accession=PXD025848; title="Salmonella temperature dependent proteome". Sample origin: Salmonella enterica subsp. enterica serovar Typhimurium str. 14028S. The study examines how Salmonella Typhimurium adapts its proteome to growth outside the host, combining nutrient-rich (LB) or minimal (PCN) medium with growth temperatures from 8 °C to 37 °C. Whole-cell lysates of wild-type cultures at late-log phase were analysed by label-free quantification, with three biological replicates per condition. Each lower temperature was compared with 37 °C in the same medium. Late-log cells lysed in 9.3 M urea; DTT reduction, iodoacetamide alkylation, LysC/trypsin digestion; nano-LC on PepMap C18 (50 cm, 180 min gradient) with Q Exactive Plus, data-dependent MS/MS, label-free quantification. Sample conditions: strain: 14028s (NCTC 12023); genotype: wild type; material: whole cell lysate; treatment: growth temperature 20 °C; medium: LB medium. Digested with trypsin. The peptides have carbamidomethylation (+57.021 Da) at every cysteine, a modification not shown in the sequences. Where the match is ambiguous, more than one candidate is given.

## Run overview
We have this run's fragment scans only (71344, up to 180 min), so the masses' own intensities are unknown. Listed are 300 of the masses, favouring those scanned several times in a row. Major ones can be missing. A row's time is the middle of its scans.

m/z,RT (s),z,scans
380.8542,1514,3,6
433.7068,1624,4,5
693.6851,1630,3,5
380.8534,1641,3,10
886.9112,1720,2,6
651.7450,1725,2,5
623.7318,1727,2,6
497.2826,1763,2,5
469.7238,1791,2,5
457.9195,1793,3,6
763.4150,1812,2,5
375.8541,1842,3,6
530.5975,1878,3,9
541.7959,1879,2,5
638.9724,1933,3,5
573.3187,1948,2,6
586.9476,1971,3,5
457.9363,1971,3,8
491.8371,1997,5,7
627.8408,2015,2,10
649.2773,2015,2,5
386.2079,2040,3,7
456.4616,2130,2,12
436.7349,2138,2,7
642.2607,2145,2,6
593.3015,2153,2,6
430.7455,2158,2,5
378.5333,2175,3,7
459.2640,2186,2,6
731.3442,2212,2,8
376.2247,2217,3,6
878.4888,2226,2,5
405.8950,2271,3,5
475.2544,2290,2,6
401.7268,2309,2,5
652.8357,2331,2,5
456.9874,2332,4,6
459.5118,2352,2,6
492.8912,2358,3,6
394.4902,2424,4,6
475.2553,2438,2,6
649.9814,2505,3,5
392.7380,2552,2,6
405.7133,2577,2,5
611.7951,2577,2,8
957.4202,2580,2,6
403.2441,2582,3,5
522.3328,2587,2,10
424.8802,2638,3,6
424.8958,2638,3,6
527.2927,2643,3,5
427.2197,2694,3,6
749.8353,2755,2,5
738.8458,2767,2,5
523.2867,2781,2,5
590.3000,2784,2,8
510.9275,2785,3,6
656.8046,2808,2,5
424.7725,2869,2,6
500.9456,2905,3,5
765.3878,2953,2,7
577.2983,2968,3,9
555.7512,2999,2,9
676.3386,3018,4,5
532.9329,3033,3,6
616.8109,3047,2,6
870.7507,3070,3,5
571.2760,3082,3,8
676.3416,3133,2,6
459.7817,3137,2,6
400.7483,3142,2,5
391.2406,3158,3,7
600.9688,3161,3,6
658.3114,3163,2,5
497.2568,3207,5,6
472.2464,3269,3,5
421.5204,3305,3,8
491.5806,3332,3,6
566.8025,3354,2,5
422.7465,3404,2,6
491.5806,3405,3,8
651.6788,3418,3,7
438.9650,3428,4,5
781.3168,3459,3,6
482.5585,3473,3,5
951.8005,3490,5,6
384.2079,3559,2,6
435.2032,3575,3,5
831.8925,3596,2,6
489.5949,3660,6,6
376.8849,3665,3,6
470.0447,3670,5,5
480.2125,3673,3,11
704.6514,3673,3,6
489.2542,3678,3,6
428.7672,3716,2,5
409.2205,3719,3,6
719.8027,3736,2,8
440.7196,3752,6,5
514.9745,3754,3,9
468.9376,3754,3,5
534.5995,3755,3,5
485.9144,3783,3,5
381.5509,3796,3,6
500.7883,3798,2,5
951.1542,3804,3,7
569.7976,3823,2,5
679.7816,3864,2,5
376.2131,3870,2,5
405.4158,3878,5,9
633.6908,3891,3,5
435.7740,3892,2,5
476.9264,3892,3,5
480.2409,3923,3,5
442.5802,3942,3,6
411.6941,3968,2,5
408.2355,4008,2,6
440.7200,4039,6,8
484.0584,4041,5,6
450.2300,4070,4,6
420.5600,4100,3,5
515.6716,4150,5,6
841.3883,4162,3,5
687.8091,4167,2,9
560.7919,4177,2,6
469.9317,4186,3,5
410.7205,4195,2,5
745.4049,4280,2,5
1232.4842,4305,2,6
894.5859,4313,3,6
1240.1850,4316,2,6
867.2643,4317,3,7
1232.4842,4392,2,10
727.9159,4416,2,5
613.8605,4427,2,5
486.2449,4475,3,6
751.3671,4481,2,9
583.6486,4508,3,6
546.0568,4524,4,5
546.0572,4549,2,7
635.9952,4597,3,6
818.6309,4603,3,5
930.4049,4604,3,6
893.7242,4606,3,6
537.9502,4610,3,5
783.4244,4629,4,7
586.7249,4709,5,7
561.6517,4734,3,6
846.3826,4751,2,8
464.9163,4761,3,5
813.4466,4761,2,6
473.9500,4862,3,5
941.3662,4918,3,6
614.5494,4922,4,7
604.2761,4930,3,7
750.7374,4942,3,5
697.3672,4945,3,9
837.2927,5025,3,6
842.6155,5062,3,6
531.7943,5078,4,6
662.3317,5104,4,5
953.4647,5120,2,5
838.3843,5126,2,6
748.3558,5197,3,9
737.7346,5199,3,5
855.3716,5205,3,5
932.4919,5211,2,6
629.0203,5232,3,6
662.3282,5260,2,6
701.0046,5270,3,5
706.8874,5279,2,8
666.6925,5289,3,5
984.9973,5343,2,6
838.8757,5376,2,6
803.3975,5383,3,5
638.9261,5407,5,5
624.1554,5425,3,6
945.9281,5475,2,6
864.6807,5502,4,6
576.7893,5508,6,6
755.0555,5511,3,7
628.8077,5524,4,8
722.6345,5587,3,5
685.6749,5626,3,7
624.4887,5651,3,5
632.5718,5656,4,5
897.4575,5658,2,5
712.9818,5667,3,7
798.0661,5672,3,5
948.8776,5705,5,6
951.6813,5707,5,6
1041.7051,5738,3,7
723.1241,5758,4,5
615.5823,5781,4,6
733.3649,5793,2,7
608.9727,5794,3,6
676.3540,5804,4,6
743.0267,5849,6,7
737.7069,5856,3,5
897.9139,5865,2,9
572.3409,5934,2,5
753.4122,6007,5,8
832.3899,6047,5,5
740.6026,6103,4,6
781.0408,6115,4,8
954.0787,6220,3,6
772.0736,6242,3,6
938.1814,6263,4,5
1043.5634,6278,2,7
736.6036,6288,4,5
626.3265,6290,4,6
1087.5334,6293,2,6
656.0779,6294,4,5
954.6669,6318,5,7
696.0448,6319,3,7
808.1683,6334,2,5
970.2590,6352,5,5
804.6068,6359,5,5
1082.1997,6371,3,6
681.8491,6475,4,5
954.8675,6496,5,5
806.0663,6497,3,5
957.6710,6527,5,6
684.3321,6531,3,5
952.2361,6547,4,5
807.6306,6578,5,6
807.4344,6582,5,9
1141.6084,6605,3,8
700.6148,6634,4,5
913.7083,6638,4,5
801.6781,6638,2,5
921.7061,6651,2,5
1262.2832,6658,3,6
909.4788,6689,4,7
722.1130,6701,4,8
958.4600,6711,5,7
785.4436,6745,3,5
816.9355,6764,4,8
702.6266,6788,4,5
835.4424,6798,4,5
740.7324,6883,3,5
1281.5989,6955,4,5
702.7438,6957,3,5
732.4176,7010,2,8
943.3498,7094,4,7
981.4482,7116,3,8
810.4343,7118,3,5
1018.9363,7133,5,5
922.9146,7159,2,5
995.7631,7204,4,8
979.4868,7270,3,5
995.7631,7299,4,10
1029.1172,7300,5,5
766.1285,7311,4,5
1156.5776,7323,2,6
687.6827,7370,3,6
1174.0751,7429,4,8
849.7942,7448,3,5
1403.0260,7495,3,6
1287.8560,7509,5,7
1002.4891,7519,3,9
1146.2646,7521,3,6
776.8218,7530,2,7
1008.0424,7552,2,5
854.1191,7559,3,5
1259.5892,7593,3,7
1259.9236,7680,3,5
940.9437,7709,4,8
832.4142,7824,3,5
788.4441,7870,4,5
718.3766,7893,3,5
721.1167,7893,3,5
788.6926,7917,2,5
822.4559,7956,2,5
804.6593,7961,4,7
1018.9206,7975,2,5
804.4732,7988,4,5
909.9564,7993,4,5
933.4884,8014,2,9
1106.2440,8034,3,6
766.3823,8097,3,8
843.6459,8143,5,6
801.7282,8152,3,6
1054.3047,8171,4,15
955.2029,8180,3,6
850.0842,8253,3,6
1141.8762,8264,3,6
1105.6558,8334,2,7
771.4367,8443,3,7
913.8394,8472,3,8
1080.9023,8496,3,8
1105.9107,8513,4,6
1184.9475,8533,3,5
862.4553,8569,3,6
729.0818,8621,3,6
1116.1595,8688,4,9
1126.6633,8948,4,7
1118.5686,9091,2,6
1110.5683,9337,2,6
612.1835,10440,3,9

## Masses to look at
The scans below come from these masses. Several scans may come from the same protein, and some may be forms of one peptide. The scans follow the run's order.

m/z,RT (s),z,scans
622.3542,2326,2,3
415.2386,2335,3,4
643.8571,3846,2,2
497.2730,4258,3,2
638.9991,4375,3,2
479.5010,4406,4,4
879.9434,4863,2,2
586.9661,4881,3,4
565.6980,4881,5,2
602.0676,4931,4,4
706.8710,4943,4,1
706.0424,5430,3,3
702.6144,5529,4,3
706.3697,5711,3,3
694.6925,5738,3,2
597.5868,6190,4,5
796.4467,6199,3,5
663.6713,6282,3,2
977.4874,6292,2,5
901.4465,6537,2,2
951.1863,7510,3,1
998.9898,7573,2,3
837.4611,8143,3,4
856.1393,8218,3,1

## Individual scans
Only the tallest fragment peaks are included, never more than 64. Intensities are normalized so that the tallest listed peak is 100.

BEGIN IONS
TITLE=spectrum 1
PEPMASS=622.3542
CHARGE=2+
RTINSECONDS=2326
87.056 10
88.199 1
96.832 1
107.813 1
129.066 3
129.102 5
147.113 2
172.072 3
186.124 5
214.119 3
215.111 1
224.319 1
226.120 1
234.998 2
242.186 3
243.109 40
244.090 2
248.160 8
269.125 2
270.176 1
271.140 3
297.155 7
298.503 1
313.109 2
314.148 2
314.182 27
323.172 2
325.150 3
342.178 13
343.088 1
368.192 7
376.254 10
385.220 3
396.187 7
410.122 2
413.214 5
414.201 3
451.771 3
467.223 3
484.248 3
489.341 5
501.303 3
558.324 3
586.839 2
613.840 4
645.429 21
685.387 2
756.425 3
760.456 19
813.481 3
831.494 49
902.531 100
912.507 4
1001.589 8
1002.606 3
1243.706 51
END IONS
Rank 1: AGNVAADGVIKTK (0.99)
Annotated peaks:
y1	147.113
y2	248.160
y3	376.254
y4	489.341
y6	645.429
y7	760.456
y8	831.494
y9	902.531
y9²⁺	451.771
y10²⁺	501.303
y11²⁺	558.324
y12²⁺	586.839
b2	129.066
b3	243.109
b4	342.178
b5	413.214
b6	484.248
y1-H2O	129.102
y8-H2O	813.481
b4-NH3	325.150
b5-NH3	396.187
b6-NH3	467.223
a3	215.111
a4	314.182
a5	385.220
precursor-NH3²⁺	613.840
precursor	1243.706
internal GN	172.072
internal NV-CO	186.124
internal NV	214.119
internal IK	242.186
internal GNV	271.140
immonium N	87.056

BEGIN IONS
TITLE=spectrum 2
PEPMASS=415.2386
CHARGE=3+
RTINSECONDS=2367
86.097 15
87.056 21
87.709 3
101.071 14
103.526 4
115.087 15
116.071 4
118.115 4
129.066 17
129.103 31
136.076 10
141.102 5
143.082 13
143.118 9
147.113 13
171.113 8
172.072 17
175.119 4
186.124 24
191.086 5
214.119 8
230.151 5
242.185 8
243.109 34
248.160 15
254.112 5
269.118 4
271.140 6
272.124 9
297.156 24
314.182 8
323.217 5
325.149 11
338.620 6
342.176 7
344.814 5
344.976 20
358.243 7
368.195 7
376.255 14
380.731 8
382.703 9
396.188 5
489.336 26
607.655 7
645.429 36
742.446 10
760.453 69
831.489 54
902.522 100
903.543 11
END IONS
The same neutral mass as scan 1, at another charge. The peaks in common include that scan's y1, y2, y3, y4, y6, y7, y8 and y9.
Rank 1: AGNVAADGVIKTK (0.99)
Annotated peaks:
y1	147.113
y2	248.160
y3	376.255
y4	489.336
y6	645.429
y6²⁺	323.217
y7	760.453
y7²⁺	380.731
y8	831.489
y9	902.522
b2	129.066
b3	243.109
b4	342.176
y1-H2O	129.103
y2-H2O	230.151
y2-NH3²⁺	116.071
y3-H2O	358.243
y7-H2O	742.446
b4-NH3	325.149
b5-NH3	396.188
a2	101.071
a4	314.182
internal AA-CO	115.087
internal AA	143.082
internal VA-CO	143.118
internal VA	171.113
internal GN	172.072
internal NV-CO	186.124
internal NV	214.119
internal IK	242.185
internal GNV	271.140
internal DGV	272.124
immonium L/I	86.097
immonium N	87.056

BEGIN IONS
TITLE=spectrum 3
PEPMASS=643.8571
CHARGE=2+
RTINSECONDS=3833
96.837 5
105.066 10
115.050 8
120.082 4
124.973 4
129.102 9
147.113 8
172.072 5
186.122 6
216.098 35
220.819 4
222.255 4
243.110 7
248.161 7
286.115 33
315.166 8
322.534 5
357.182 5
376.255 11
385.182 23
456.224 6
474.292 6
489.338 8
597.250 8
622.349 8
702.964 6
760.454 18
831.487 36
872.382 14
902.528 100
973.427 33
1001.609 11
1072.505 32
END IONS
Against scan 2, this peptide measures about 43.01 Da heavier. Recurring here: scan 2's y1, y2, y3, y4, y7, y8 and y9. Moved by the same mass: that scan's b2 to 172.072, b3 to 286.115, b4 to 385.182.
Rank 1: [+43.0058]-AGNVAADGVIKTK (0.85)
Annotated peaks:
y1	147.113
y2	248.161
y3	376.255
y4	489.338
y7	760.454
y8	831.487
y9	902.528
y10	1001.609
b1	115.050
b2	172.072
b3	286.115
b4	385.182
b5	456.224
y1-H2O	129.102

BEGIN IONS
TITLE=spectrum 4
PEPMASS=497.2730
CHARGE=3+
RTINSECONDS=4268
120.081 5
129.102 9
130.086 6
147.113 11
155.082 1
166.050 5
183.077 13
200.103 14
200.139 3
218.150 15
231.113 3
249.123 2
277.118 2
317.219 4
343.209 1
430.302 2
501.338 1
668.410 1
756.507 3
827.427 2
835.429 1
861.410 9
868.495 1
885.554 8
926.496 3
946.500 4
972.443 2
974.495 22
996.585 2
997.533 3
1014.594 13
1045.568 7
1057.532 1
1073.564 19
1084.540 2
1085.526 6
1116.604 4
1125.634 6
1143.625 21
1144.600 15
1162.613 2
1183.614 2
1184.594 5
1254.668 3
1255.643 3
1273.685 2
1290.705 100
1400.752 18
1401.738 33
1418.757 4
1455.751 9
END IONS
Rank 1: AQFEEERVALVAK (0.99)
Annotated peaks:
y1	147.113
y2	218.150
y3	317.219
y4	430.302
y5	501.338
y7	756.507
y8	885.554
y9	1014.594
y11	1290.705
y12	1418.757
b2	200.103
y1-H2O	129.102
y1-NH3	130.086
y2-H2O	200.139
y9-H2O	996.585
y10-H2O	1125.634
y11-NH3	1273.685
y12-H2O	1400.752
y12-NH3	1401.738
b2-NH3	183.077
b8-NH3	972.443
b11-NH3	1255.643
internal FE-CO	249.123
internal FE	277.118
immonium F	120.081

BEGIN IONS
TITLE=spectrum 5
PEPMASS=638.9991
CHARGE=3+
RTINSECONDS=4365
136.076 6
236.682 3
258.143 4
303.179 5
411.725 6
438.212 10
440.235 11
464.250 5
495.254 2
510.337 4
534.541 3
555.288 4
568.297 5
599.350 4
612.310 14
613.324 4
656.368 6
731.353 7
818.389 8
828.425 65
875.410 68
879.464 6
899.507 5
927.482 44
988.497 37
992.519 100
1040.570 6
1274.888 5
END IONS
Rank 1: RVASLEGDVLGSYQHGAR (0.99)
Annotated peaks:
y3	303.179
y4	440.235
y5	568.297
y6	731.353
y7	818.389
y8	875.410
y8²⁺	438.212
y9	988.497
b6	656.368
b8	828.425
b9	927.482
b9²⁺	464.250
b10	1040.570
internal VAS	258.143
immonium Y	136.076

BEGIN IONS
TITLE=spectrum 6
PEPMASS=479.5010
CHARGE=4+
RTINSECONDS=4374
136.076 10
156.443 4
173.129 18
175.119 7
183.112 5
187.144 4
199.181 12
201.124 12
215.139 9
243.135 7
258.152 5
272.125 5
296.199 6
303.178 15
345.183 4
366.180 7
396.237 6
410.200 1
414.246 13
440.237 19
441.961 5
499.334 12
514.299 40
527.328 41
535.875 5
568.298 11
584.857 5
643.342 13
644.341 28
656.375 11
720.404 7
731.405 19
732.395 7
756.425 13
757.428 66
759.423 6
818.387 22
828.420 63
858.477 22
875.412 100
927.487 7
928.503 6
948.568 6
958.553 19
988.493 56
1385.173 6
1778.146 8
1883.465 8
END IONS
The same neutral mass as scan 5, at another charge and at about the same time. Shared peaks include scan 5's b8, b9, y3, y4, y5, y7, y8 and y9.
Rank 1: RVASLEGDVLGSYQHGAR (0.99)
Annotated peaks:
y1	175.119
y3	303.178
y4	440.237
y5	568.298
y6²⁺	366.180
y7	818.387
y8	875.412
y9	988.493
b4	414.246
b5	527.328
b6	656.375
b8	828.420
b9	927.487
b4-H2O	396.237
a5	499.334
internal SL-CO	173.129
internal SL-H2O	183.112
internal SL	201.124
internal LE-CO	215.139
internal LE	243.135
internal GDV	272.125
immonium Y	136.076

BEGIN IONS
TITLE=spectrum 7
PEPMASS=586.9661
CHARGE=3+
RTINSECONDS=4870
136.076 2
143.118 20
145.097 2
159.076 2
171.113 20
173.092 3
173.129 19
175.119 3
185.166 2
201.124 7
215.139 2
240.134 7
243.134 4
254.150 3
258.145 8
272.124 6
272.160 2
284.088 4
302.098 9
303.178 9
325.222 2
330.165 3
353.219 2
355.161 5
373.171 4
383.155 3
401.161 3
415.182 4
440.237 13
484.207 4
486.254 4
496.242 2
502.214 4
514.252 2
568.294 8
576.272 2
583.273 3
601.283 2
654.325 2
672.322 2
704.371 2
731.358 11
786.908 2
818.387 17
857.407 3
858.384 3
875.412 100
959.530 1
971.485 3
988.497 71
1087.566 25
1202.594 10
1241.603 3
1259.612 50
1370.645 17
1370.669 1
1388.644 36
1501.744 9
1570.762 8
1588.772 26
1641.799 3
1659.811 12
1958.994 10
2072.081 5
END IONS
Against scan 6, this peptide measures about 156.10 Da lighter. Shared peaks include that scan's y1, y3, y4, y5, y7, y8 and y9. Shifted by that mass: scan 6's b4 to 258.145 (b3 here), b8 to 672.322 (b7 here).
Rank 1: VASLEGDVLGSYQHGAR (0.99)
Annotated peaks:
y1	175.119
y3	303.178
y4	440.237
y5	568.294
y6	731.358
y7	818.387
y8	875.412
y9	988.497
y10	1087.566
y11	1202.594
y12	1259.612
y13	1388.644
y14	1501.744
y15	1588.772
y16	1659.811
b2	171.113
b3	258.145
b7	672.322
y8-H2O	857.407
y8-NH3	858.384
y12-H2O	1241.603
y13-H2O	1370.645
y15-H2O	1570.762
y16-H2O	1641.799
b3-H2O	240.134
b4-H2O	353.219
a2	143.118
internal AS	159.076
internal SL-CO	173.129
internal SL	201.124
internal LE-CO	215.139
internal LE	243.134
internal GDV	272.124
internal EGD-H2O	284.088
internal EGD	302.098
internal SLE	330.165
internal LEGD	415.182
immonium Y	136.076
Probably mixed in: TAVINAASGRQTVDAALKDAQSR (4+, m/z 586.57): b2 173.092, b3 272.160, y5 576.272, y6 704.371, y9 959.530, y19 1958.994, y20 2072.081

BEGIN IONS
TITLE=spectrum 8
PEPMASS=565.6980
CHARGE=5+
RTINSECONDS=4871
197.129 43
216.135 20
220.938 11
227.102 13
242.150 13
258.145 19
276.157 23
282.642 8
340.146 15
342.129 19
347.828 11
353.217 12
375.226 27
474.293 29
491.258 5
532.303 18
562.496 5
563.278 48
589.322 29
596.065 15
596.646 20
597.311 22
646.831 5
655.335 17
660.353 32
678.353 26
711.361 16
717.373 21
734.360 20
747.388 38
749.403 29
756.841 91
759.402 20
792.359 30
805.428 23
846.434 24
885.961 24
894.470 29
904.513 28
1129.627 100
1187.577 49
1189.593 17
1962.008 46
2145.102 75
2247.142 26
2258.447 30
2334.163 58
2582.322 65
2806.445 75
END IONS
Rank 1: QLAMHVAASKPEFVKPEDVSADVVEK (0.90)
Annotated peaks:
y2	276.157
y3	375.226
y4	474.293
y5	589.322
y6	660.353
y7	747.388
y11	1187.577
y16²⁺	894.470
y16³⁺	596.646
y20	2145.102
b2	242.150
y2-H2O	258.145
y16-NH3²⁺	885.961
b5-H2O	563.278
b7-NH3	734.360
b18-NH3	1962.008
b22-NH3	2334.163
internal SK	216.135
internal PE	227.102
internal AMH	340.146
internal PED	342.129

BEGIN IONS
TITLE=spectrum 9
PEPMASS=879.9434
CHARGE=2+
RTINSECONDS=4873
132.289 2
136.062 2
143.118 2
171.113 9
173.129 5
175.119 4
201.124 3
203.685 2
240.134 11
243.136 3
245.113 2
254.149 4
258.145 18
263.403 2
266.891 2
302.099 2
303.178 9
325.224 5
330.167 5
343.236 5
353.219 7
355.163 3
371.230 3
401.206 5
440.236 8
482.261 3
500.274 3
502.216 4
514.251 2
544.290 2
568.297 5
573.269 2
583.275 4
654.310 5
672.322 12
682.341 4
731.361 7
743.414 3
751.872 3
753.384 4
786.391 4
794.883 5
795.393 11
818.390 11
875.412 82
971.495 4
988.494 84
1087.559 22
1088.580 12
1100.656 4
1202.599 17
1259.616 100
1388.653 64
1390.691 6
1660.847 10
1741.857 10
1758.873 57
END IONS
Same neutral mass as scan 7, in a different charge state and at about the same time. Recurring here: scan 7's y6, y7, y8, y9, y10, y11, y12 and y13.
Rank 1: VASLEGDVLGSYQHGAR (0.99)
Annotated peaks:
y1	175.119
y3	303.178
y4	440.236
y5	568.297
y6	731.361
y7	818.390
y8	875.412
y9	988.494
y10	1087.559
y10²⁺	544.290
y11	1202.599
y12	1259.616
y13	1388.653
y15²⁺	794.883
b2	171.113
b3	258.145
b4	371.230
b5	500.274
b7	672.322
b3-H2O	240.134
b4-H2O	353.219
b5-H2O	482.261
b7-H2O	654.310
b8-H2O	753.384
a2	143.118
a4	343.236
precursor	1758.873
internal SL-CO	173.129
internal SL	201.124
internal LE	243.136
internal EGD	302.099
internal SLE	330.167
internal ASLE	401.206

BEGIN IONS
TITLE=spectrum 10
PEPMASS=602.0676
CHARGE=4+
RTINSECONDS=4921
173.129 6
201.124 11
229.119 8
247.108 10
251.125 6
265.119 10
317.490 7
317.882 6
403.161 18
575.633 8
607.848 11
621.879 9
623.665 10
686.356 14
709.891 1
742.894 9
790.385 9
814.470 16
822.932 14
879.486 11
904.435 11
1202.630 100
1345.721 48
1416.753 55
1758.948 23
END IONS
Rank 1: EYQVQLDIAMQSGKPKEIAEK (0.90)
Annotated peaks:
y7	814.470
y11²⁺	607.848
y12	1345.721
y13	1416.753
y15²⁺	822.932
y16²⁺	879.486
b3-H2O	403.161
a2	265.119
internal LD-CO	201.124
internal LD	229.119

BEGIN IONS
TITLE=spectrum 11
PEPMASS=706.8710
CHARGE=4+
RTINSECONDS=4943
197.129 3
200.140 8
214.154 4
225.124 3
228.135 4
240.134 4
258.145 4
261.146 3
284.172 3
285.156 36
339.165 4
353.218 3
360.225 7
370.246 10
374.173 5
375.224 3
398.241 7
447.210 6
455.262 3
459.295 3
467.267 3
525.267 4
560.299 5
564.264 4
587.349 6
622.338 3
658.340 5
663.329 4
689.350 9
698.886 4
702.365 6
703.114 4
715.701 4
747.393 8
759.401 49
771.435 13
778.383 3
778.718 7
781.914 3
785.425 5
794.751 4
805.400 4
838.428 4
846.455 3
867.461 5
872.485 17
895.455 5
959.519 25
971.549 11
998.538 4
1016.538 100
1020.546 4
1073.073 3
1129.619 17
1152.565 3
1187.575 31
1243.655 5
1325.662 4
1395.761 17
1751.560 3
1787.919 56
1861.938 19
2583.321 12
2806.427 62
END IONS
Same neutral mass as scan 8, in a different charge state. Recurring here: that scan's y3, y7 and y11.
Rank 1: QLAMHVAASKPEFVKPEDVSADVVEK (0.90)
Annotated peaks:
y3	375.224
y7	747.393
y8	846.455
y11	1187.575
y12²⁺	658.340
y16	1787.919
y20²⁺	1073.073
y20³⁺	715.701
y24	2583.321
y2-H2O	258.145
b2-NH3	225.124
b5-NH3	564.264
b6-NH3	663.329
b8-NH3	805.400
b10-NH3	1020.546
a2	214.154
precursor-H2O⁴⁺	702.365
internal PEF	374.173
Probably mixed in: VANLGSLGDQVNVK (2+, m/z 707.39): b3 285.156, y3 360.225, b4 398.241, b5 455.262, y4 459.295, y5 587.349, y7 759.401, y8 872.485, y9 959.519, y10 1016.538, y11 1129.619

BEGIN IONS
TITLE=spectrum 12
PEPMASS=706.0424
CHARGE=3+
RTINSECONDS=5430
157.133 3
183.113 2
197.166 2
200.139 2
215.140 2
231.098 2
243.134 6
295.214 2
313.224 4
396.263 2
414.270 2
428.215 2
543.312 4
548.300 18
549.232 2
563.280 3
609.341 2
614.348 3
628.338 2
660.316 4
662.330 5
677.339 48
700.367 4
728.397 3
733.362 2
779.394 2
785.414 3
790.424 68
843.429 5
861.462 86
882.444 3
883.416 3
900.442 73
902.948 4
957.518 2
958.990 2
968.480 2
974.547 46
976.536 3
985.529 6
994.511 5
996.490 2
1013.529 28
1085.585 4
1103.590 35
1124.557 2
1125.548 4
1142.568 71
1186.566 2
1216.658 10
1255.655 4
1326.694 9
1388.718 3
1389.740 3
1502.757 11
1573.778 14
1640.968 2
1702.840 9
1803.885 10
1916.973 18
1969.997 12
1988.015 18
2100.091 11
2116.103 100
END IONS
Rank 1: KALTEANGDIELAIENMRK (0.99)
Annotated peaks:
y4	548.300
y5	677.339
y6	790.424
y7	861.462
y8	974.547
y9	1103.590
y10	1216.658
y12	1388.718
y13	1502.757
y14	1573.778
y15	1702.840
y16	1803.885
y17	1916.973
y17²⁺	958.990
y18	1988.015
y18²⁺	994.511
b2	200.139
b3	313.224
b4	414.270
b5	543.312
b6	614.348
b7	728.397
b8	785.414
b9	900.442
b10	1013.529
b11	1142.568
b12	1255.655
b12²⁺	628.338
b13	1326.694
b18	1969.997
y5-NH3	660.316
y8-NH3	957.518
y9-H2O	1085.585
b2-NH3	183.113
b3-H2O	295.214
b4-H2O	396.263
b9-H2O	882.444
b9-NH3	883.416
b10-NH3	996.490
b11-H2O	1124.557
b11-NH3	1125.548
b11-NH3²⁺	563.280
a10	985.529
precursor-NH3³⁺	700.367
precursor	2116.103
internal LT	215.140
internal TE	231.098
internal IE	243.134
internal AIEN	428.215

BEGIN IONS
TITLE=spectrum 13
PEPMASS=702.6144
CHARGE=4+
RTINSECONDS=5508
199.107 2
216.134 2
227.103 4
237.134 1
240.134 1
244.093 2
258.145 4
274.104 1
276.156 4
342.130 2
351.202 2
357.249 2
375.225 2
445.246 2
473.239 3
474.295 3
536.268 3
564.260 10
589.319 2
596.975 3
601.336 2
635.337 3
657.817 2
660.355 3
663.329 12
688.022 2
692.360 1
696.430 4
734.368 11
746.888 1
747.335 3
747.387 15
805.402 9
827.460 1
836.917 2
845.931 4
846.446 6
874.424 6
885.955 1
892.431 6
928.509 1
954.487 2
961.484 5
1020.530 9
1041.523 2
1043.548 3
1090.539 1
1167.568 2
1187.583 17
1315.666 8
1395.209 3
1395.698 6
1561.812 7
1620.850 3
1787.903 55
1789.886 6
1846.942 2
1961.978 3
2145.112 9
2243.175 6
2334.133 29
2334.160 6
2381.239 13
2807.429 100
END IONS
Against scan 8, the neutral mass is about 17.03 Da lighter. The peaks in common include scan 8's y2, y3, y4, y5, y6, y7, y11 and y20.
Rank 1: [-17.0265]-QLAMHVAASKPEFVKPEDVSADVVEK (0.99)
Annotated peaks:
y2	276.156
y3	375.225
y4	474.295
y5	589.319
y6	660.355
y7	747.387
y8	846.446
y9	961.484
y10	1090.539
y11	1187.583
y12	1315.666
y14	1561.812
y15²⁺	845.931
y16	1787.903
y20	2145.112
y22	2381.239
b5	564.260
b6	663.329
b7	734.368
b8	805.402
b9	892.431
b10	1020.530
b14²⁺	746.888
b15	1620.850
b17	1846.942
b18	1961.978
b22	2334.133
b22²⁺	1167.568
y2-H2O	258.145
y15-H2O²⁺	836.917
y16-NH3²⁺	885.955
b9-H2O	874.424
a5	536.268
a6	635.337
precursor	2807.429
internal PE-CO	199.107
internal SK	216.134
internal PE	227.103
internal HV	237.134
internal SAD	274.104
internal PED	342.130
internal PEFV	473.239
internal PEFVK	601.336

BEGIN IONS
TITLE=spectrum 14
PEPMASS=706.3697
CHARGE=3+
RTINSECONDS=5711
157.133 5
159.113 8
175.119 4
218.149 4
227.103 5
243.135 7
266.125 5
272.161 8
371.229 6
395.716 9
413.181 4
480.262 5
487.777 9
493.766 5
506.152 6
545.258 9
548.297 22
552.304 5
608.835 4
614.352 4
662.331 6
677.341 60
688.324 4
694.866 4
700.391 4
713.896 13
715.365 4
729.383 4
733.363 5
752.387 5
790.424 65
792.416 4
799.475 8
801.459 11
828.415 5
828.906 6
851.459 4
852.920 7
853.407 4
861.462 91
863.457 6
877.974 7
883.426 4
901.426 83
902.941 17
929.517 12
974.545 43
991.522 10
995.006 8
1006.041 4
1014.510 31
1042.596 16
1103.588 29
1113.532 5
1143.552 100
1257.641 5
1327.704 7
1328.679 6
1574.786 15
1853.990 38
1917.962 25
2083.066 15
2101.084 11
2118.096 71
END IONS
Relative to scan 12, this peptide measures about 0.98 Da heavier. The peaks in common include scan 12's b6, y4, y5, y6, y7, y8 and y9. Moved by the same mass: that scan's b7 to 729.383, b9 to 901.426, b10 to 1014.510, b11 to 1143.552, y14 to 1574.786.
Rank 1: KALTEAN[+0.9840]GDIELAIENMRK (0.99)
Annotated peaks:
y4	548.297
y5	677.341
y6	790.424
y6²⁺	395.716
y7	861.462
y8	974.545
y8²⁺	487.777
y9	1103.588
y9²⁺	552.304
y10²⁺	608.835
y12²⁺	694.866
y14	1574.786
y16²⁺	902.941
y17	1917.962
y18²⁺	995.006
b5²⁺	272.161
b6	614.352
b7	729.383
b9	901.426
b10	1014.510
b11	1143.552
internal IE	243.135

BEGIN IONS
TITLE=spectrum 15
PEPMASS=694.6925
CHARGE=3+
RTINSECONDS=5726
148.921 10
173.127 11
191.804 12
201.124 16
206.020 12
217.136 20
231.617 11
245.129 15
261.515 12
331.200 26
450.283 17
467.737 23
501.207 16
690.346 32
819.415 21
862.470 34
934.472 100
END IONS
Rank 1: KFTGEVSLTGQPFVMEPSK (0.60)
Annotated peaks:
y3	331.200
y6	690.346
y8	934.472
y8²⁺	467.737
b8	862.470
y7-H2O	819.415
internal SL-CO	173.127
internal SL	201.124
internal PF-CO	217.136
internal PF	245.129

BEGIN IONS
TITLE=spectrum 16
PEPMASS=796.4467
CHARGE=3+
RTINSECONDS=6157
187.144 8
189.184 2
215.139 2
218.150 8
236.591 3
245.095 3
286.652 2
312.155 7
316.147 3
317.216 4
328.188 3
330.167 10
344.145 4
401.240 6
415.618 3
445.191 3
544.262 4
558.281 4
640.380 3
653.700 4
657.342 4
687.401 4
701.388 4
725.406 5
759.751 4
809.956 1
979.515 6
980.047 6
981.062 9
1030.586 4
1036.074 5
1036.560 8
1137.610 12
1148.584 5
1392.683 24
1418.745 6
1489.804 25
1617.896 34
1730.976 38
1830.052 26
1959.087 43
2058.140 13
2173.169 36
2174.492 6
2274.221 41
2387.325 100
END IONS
Against scan 4, the neutral mass is about 897.52 Da heavier. Shared peaks include that scan's y2, y3 and y12.
Rank 1: ITDVEVLKAQFEEERVALVAK (0.99)
Annotated peaks:
y2	218.150
y3	317.216
y12	1418.745
y13	1489.804
y14	1617.896
y15	1730.976
y16	1830.052
y17	1959.087
y17²⁺	980.047
y18	2058.140
y19	2173.169
y20	2274.221
y20²⁺	1137.610
b2	215.139
b3	330.167
b5	558.281
b6	657.342
b17²⁺	979.515
b18²⁺	1036.074
b3-H2O	312.155
a2	187.144
precursor	2387.325
internal VEV	328.188
internal DVE	344.145
internal TDVE	445.191

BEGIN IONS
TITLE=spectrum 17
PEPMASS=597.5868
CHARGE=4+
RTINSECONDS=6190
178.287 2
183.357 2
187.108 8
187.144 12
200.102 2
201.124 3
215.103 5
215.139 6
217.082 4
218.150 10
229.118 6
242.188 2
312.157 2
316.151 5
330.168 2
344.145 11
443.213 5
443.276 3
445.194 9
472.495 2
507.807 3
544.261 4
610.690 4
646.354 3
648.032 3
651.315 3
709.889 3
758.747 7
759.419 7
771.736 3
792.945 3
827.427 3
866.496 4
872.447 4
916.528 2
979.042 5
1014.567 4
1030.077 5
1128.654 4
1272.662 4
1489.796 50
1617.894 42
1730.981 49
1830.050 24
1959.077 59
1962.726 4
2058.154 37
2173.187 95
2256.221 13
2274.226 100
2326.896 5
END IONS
The same neutral mass as scan 16, in a different charge state. The peaks in common include scan 16's y13, y14, y15, y16, y17, y18, y19 and y20.
Rank 1: ITDVEVLKAQFEEERVALVAK (0.99)
Annotated peaks:
y2	218.150
y8²⁺	443.276
y9²⁺	507.807
y12²⁺	709.889
y13	1489.796
y14	1617.894
y15	1730.981
y16	1830.050
y16³⁺	610.690
y17	1959.077
y18	2058.154
y19	2173.187
y20	2274.226
y20³⁺	758.747
b2	215.139
b3	330.168
y2-NH3	201.124
y20-H2O	2256.221
b3-H2O	312.157
a2	187.144
internal DV-CO	187.108
internal AQ	200.102
internal DV	215.103
internal TD	217.082
internal VE	229.118
internal LK	242.188
internal TDV	316.151
internal DVE	344.145
internal DVEV	443.213
internal TDVE	445.194

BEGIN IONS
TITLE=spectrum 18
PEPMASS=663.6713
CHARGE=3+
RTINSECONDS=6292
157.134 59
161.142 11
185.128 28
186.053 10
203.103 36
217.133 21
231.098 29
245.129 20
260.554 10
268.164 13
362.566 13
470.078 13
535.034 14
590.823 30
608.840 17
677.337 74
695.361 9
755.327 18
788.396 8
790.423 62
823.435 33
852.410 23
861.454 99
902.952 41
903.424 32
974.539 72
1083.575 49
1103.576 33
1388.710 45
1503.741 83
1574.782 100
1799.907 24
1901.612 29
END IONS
Against scan 14, this peptide measures about 128.10 Da lighter. The peaks in common include that scan's y5, y6, y7, y8, y9, y10²⁺, y14 and y16²⁺.
Rank 1: ALTEAN[+0.9840]GDIELAIENMRK (0.95)
Annotated peaks:
y5	677.337
y6	790.423
y7	861.454
y8	974.539
y9	1103.576
y10²⁺	608.840
y12	1388.710
y13	1503.741
y14	1574.782
y15²⁺	852.410
y16²⁺	902.952
b2	185.128
b3-H2O	268.164
b8-H2O	755.327
a2	157.134
internal TE-CO	203.103
internal TE	231.098

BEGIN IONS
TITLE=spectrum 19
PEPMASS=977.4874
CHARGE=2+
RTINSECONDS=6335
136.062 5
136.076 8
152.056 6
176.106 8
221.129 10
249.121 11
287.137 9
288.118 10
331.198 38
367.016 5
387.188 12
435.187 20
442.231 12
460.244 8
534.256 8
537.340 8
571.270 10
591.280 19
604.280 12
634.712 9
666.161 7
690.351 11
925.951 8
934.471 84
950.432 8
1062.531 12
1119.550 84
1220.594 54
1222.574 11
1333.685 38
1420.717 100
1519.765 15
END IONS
Rank 1: FTGEVSLTGQPFVMEPSK (0.99)
Annotated peaks:
y3	331.198
y4	460.244
y5	591.280
y6	690.351
y8	934.471
y9	1062.531
y10	1119.550
y11	1220.594
y12	1333.685
y13	1420.717
y14	1519.765
b2	249.121
b4	435.187
b5	534.256
y4-H2O	442.231
a2	221.129
internal TGQ	287.137
internal TGE	288.118
internal TGEV	387.188
internal PFVME	604.280

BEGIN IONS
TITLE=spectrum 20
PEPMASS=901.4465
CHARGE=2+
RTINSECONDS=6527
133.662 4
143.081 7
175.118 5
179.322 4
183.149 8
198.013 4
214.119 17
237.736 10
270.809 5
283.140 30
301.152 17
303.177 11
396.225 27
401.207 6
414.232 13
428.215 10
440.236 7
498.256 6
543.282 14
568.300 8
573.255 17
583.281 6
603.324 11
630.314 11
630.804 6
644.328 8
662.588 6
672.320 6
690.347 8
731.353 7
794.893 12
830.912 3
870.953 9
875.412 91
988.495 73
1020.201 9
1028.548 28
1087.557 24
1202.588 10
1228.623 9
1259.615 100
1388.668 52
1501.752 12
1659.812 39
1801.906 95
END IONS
Compared with scan 7, this peptide measures about 43.00 Da heavier. Shared peaks include scan 7's y8, y9, y10, y11, y12, y13, y14 and y16. Shifted by that mass: that scan's b2 to 214.119, b3 to 301.152.
Rank 1: [+43.0058]-VASLEGDVLGSYQHGAR (0.85)
Annotated peaks:
y1	175.118
y3	303.177
y4	440.236
y5	568.300
y6	731.353
y8	875.412
y9	988.495
y10	1087.557
y11	1202.588
y12	1259.615
y12²⁺	630.314
y13	1388.668
y14	1501.752
y15²⁺	794.893
y16	1659.812
b1	143.081
b2	214.119
b3	301.152
b4	414.232
b5	543.282
b3-H2O	283.140
b4-H2O	396.225

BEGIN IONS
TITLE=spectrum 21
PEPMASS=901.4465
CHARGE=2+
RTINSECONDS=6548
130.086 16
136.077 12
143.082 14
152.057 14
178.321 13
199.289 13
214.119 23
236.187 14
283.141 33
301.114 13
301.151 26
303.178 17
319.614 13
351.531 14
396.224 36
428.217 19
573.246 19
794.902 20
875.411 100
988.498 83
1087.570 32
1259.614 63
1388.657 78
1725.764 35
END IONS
Same precursor as scan 20 and at about the same time. Recurring here: scan 20's b2, b3, y3, y8, y9, y10, y12 and y13.
Rank 1: [+43.0058]-VASLEGDVLGSYQHGAR (0.80)
Annotated peaks:
y3	303.178
y8	875.411
y9	988.498
y10	1087.570
y12	1259.614
y13	1388.657
b1	143.082
b2	214.119
b3	301.151
b3-H2O	283.141
b4-H2O	396.224
immonium Y	136.077

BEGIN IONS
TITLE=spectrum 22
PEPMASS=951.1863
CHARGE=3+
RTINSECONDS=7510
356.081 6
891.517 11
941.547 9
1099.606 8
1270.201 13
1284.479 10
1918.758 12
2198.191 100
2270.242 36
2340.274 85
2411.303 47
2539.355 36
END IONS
Rank 1: ALQQAAAGEMVLSEALTPVLAASLRANR (0.60)
Annotated peaks:
y17²⁺	891.517
y21	2198.191
y21²⁺	1099.606
y23	2340.274
y24	2411.303
y25	2539.355
y25²⁺	1270.201

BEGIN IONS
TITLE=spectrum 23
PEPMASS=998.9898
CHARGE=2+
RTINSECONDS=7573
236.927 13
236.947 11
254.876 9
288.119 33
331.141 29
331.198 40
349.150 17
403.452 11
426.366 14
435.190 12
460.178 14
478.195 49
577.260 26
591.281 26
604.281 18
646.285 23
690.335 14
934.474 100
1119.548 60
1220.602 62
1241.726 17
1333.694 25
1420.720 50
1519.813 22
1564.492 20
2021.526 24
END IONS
Compared with scan 19, the neutral mass is about 43.00 Da heavier. Recurring here: scan 19's y3, y5, y8, y10, y11, y12 and y13. Moved by the same mass: that scan's b4 to 478.195, b5 to 577.260.
Rank 1: [+43.0058]-FTGEVSLTGQPFVMEPSK (0.85)
Annotated peaks:
y3	331.198
y5	591.281
y8	934.474
y10	1119.548
y11	1220.602
y12	1333.694
y13	1420.720
b3	349.150
b4	478.195
b5	577.260
b3-H2O	331.141
b4-H2O	460.178
b6-H2O	646.285
internal TGE	288.119
internal PFVME	604.281

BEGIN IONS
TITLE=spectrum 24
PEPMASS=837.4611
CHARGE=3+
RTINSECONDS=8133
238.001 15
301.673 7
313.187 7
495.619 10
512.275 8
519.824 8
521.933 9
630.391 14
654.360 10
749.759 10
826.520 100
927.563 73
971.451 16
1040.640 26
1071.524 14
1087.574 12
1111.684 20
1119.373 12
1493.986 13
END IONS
Rank 1: ALQQAAAGEMVLSEALTPVLAASLR (0.90)
Annotated peaks:
y6	630.391
y8	826.520
y9	927.563
y10	1040.640
y11	1111.684
b3	313.187
b5	512.275
b7	654.360
b10	971.451

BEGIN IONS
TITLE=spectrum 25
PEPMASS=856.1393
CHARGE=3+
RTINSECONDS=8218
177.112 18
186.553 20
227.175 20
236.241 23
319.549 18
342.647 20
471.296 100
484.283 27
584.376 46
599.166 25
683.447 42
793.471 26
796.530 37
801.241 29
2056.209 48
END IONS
Rank 1: LLADAPLVEVADGDYDIIVLPGGIK (0.45) / LLADAPLVEVADGDYDIIVLPGGLK (0.45)
These differ only by I and L, which have the same mass.
Annotated peaks under the best match:
y5	471.296
y6	584.376
y7	683.447
y8	796.530
b2	227.175
b5	484.283
b8	793.471

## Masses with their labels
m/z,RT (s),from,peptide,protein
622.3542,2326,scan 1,AGNVAADGVIKTK,tsf
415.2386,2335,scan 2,AGNVAADGVIKTK,tsf
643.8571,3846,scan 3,[+43.0058]-AGNVAADGVIKTK,tsf
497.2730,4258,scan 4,AQFEEERVALVAK,tsf
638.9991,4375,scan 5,RVASLEGDVLGSYQHGAR,tsf
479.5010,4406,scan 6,RVASLEGDVLGSYQHGAR,tsf
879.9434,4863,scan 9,VASLEGDVLGSYQHGAR,tsf
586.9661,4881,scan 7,VASLEGDVLGSYQHGAR,tsf
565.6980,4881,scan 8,QLAMHVAASKPEFVKPEDVSADVVEK,tsf
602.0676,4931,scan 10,EYQVQLDIAMQSGKPKEIAEK,tsf
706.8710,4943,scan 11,QLAMHVAASKPEFVKPEDVSADVVEK,tsf
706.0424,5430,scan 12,KALTEANGDIELAIENMRK,tsf
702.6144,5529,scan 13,[-17.0265]-QLAMHVAASKPEFVKPEDVSADVVEK,tsf
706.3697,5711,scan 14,KALTEAN[+0.9840]GDIELAIENMRK,tsf
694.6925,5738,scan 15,KFTGEVSLTGQPFVMEPSK (uncertain),"tsf, if the peptide is right"
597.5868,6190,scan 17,ITDVEVLKAQFEEERVALVAK,tsf
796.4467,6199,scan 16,ITDVEVLKAQFEEERVALVAK,tsf
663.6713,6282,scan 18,ALTEAN[+0.9840]GDIELAIENMRK,tsf
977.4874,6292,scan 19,FTGEVSLTGQPFVMEPSK,tsf
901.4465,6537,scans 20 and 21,[+43.0058]-VASLEGDVLGSYQHGAR,tsf
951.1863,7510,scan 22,ALQQAAAGEMVLSEALTPVLAASLRANR (uncertain),"narL, if the peptide is right"
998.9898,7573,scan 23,[+43.0058]-FTGEVSLTGQPFVMEPSK,tsf
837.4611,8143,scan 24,ALQQAAAGEMVLSEALTPVLAASLR,narL
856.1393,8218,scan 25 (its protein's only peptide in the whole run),LLADAPLVEVADGDYDIIVLPGGIK (I or L uncertain),yajL (rests on one peptide)

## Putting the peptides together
- Scans 1, 2, 3, 4, 5, 6, 7, 8, 9, 10, 11, 12, 13, 14, 16, 17, 18, 19, 20 and 23: 10 peptides of Elongation factor Ts (tsf, P64052). These scans cover residues 25-43, 53-65, 105-125, 134-151, 168-214 and 223-240 of its 283 residues. Scans 15 and 21 may belong here too.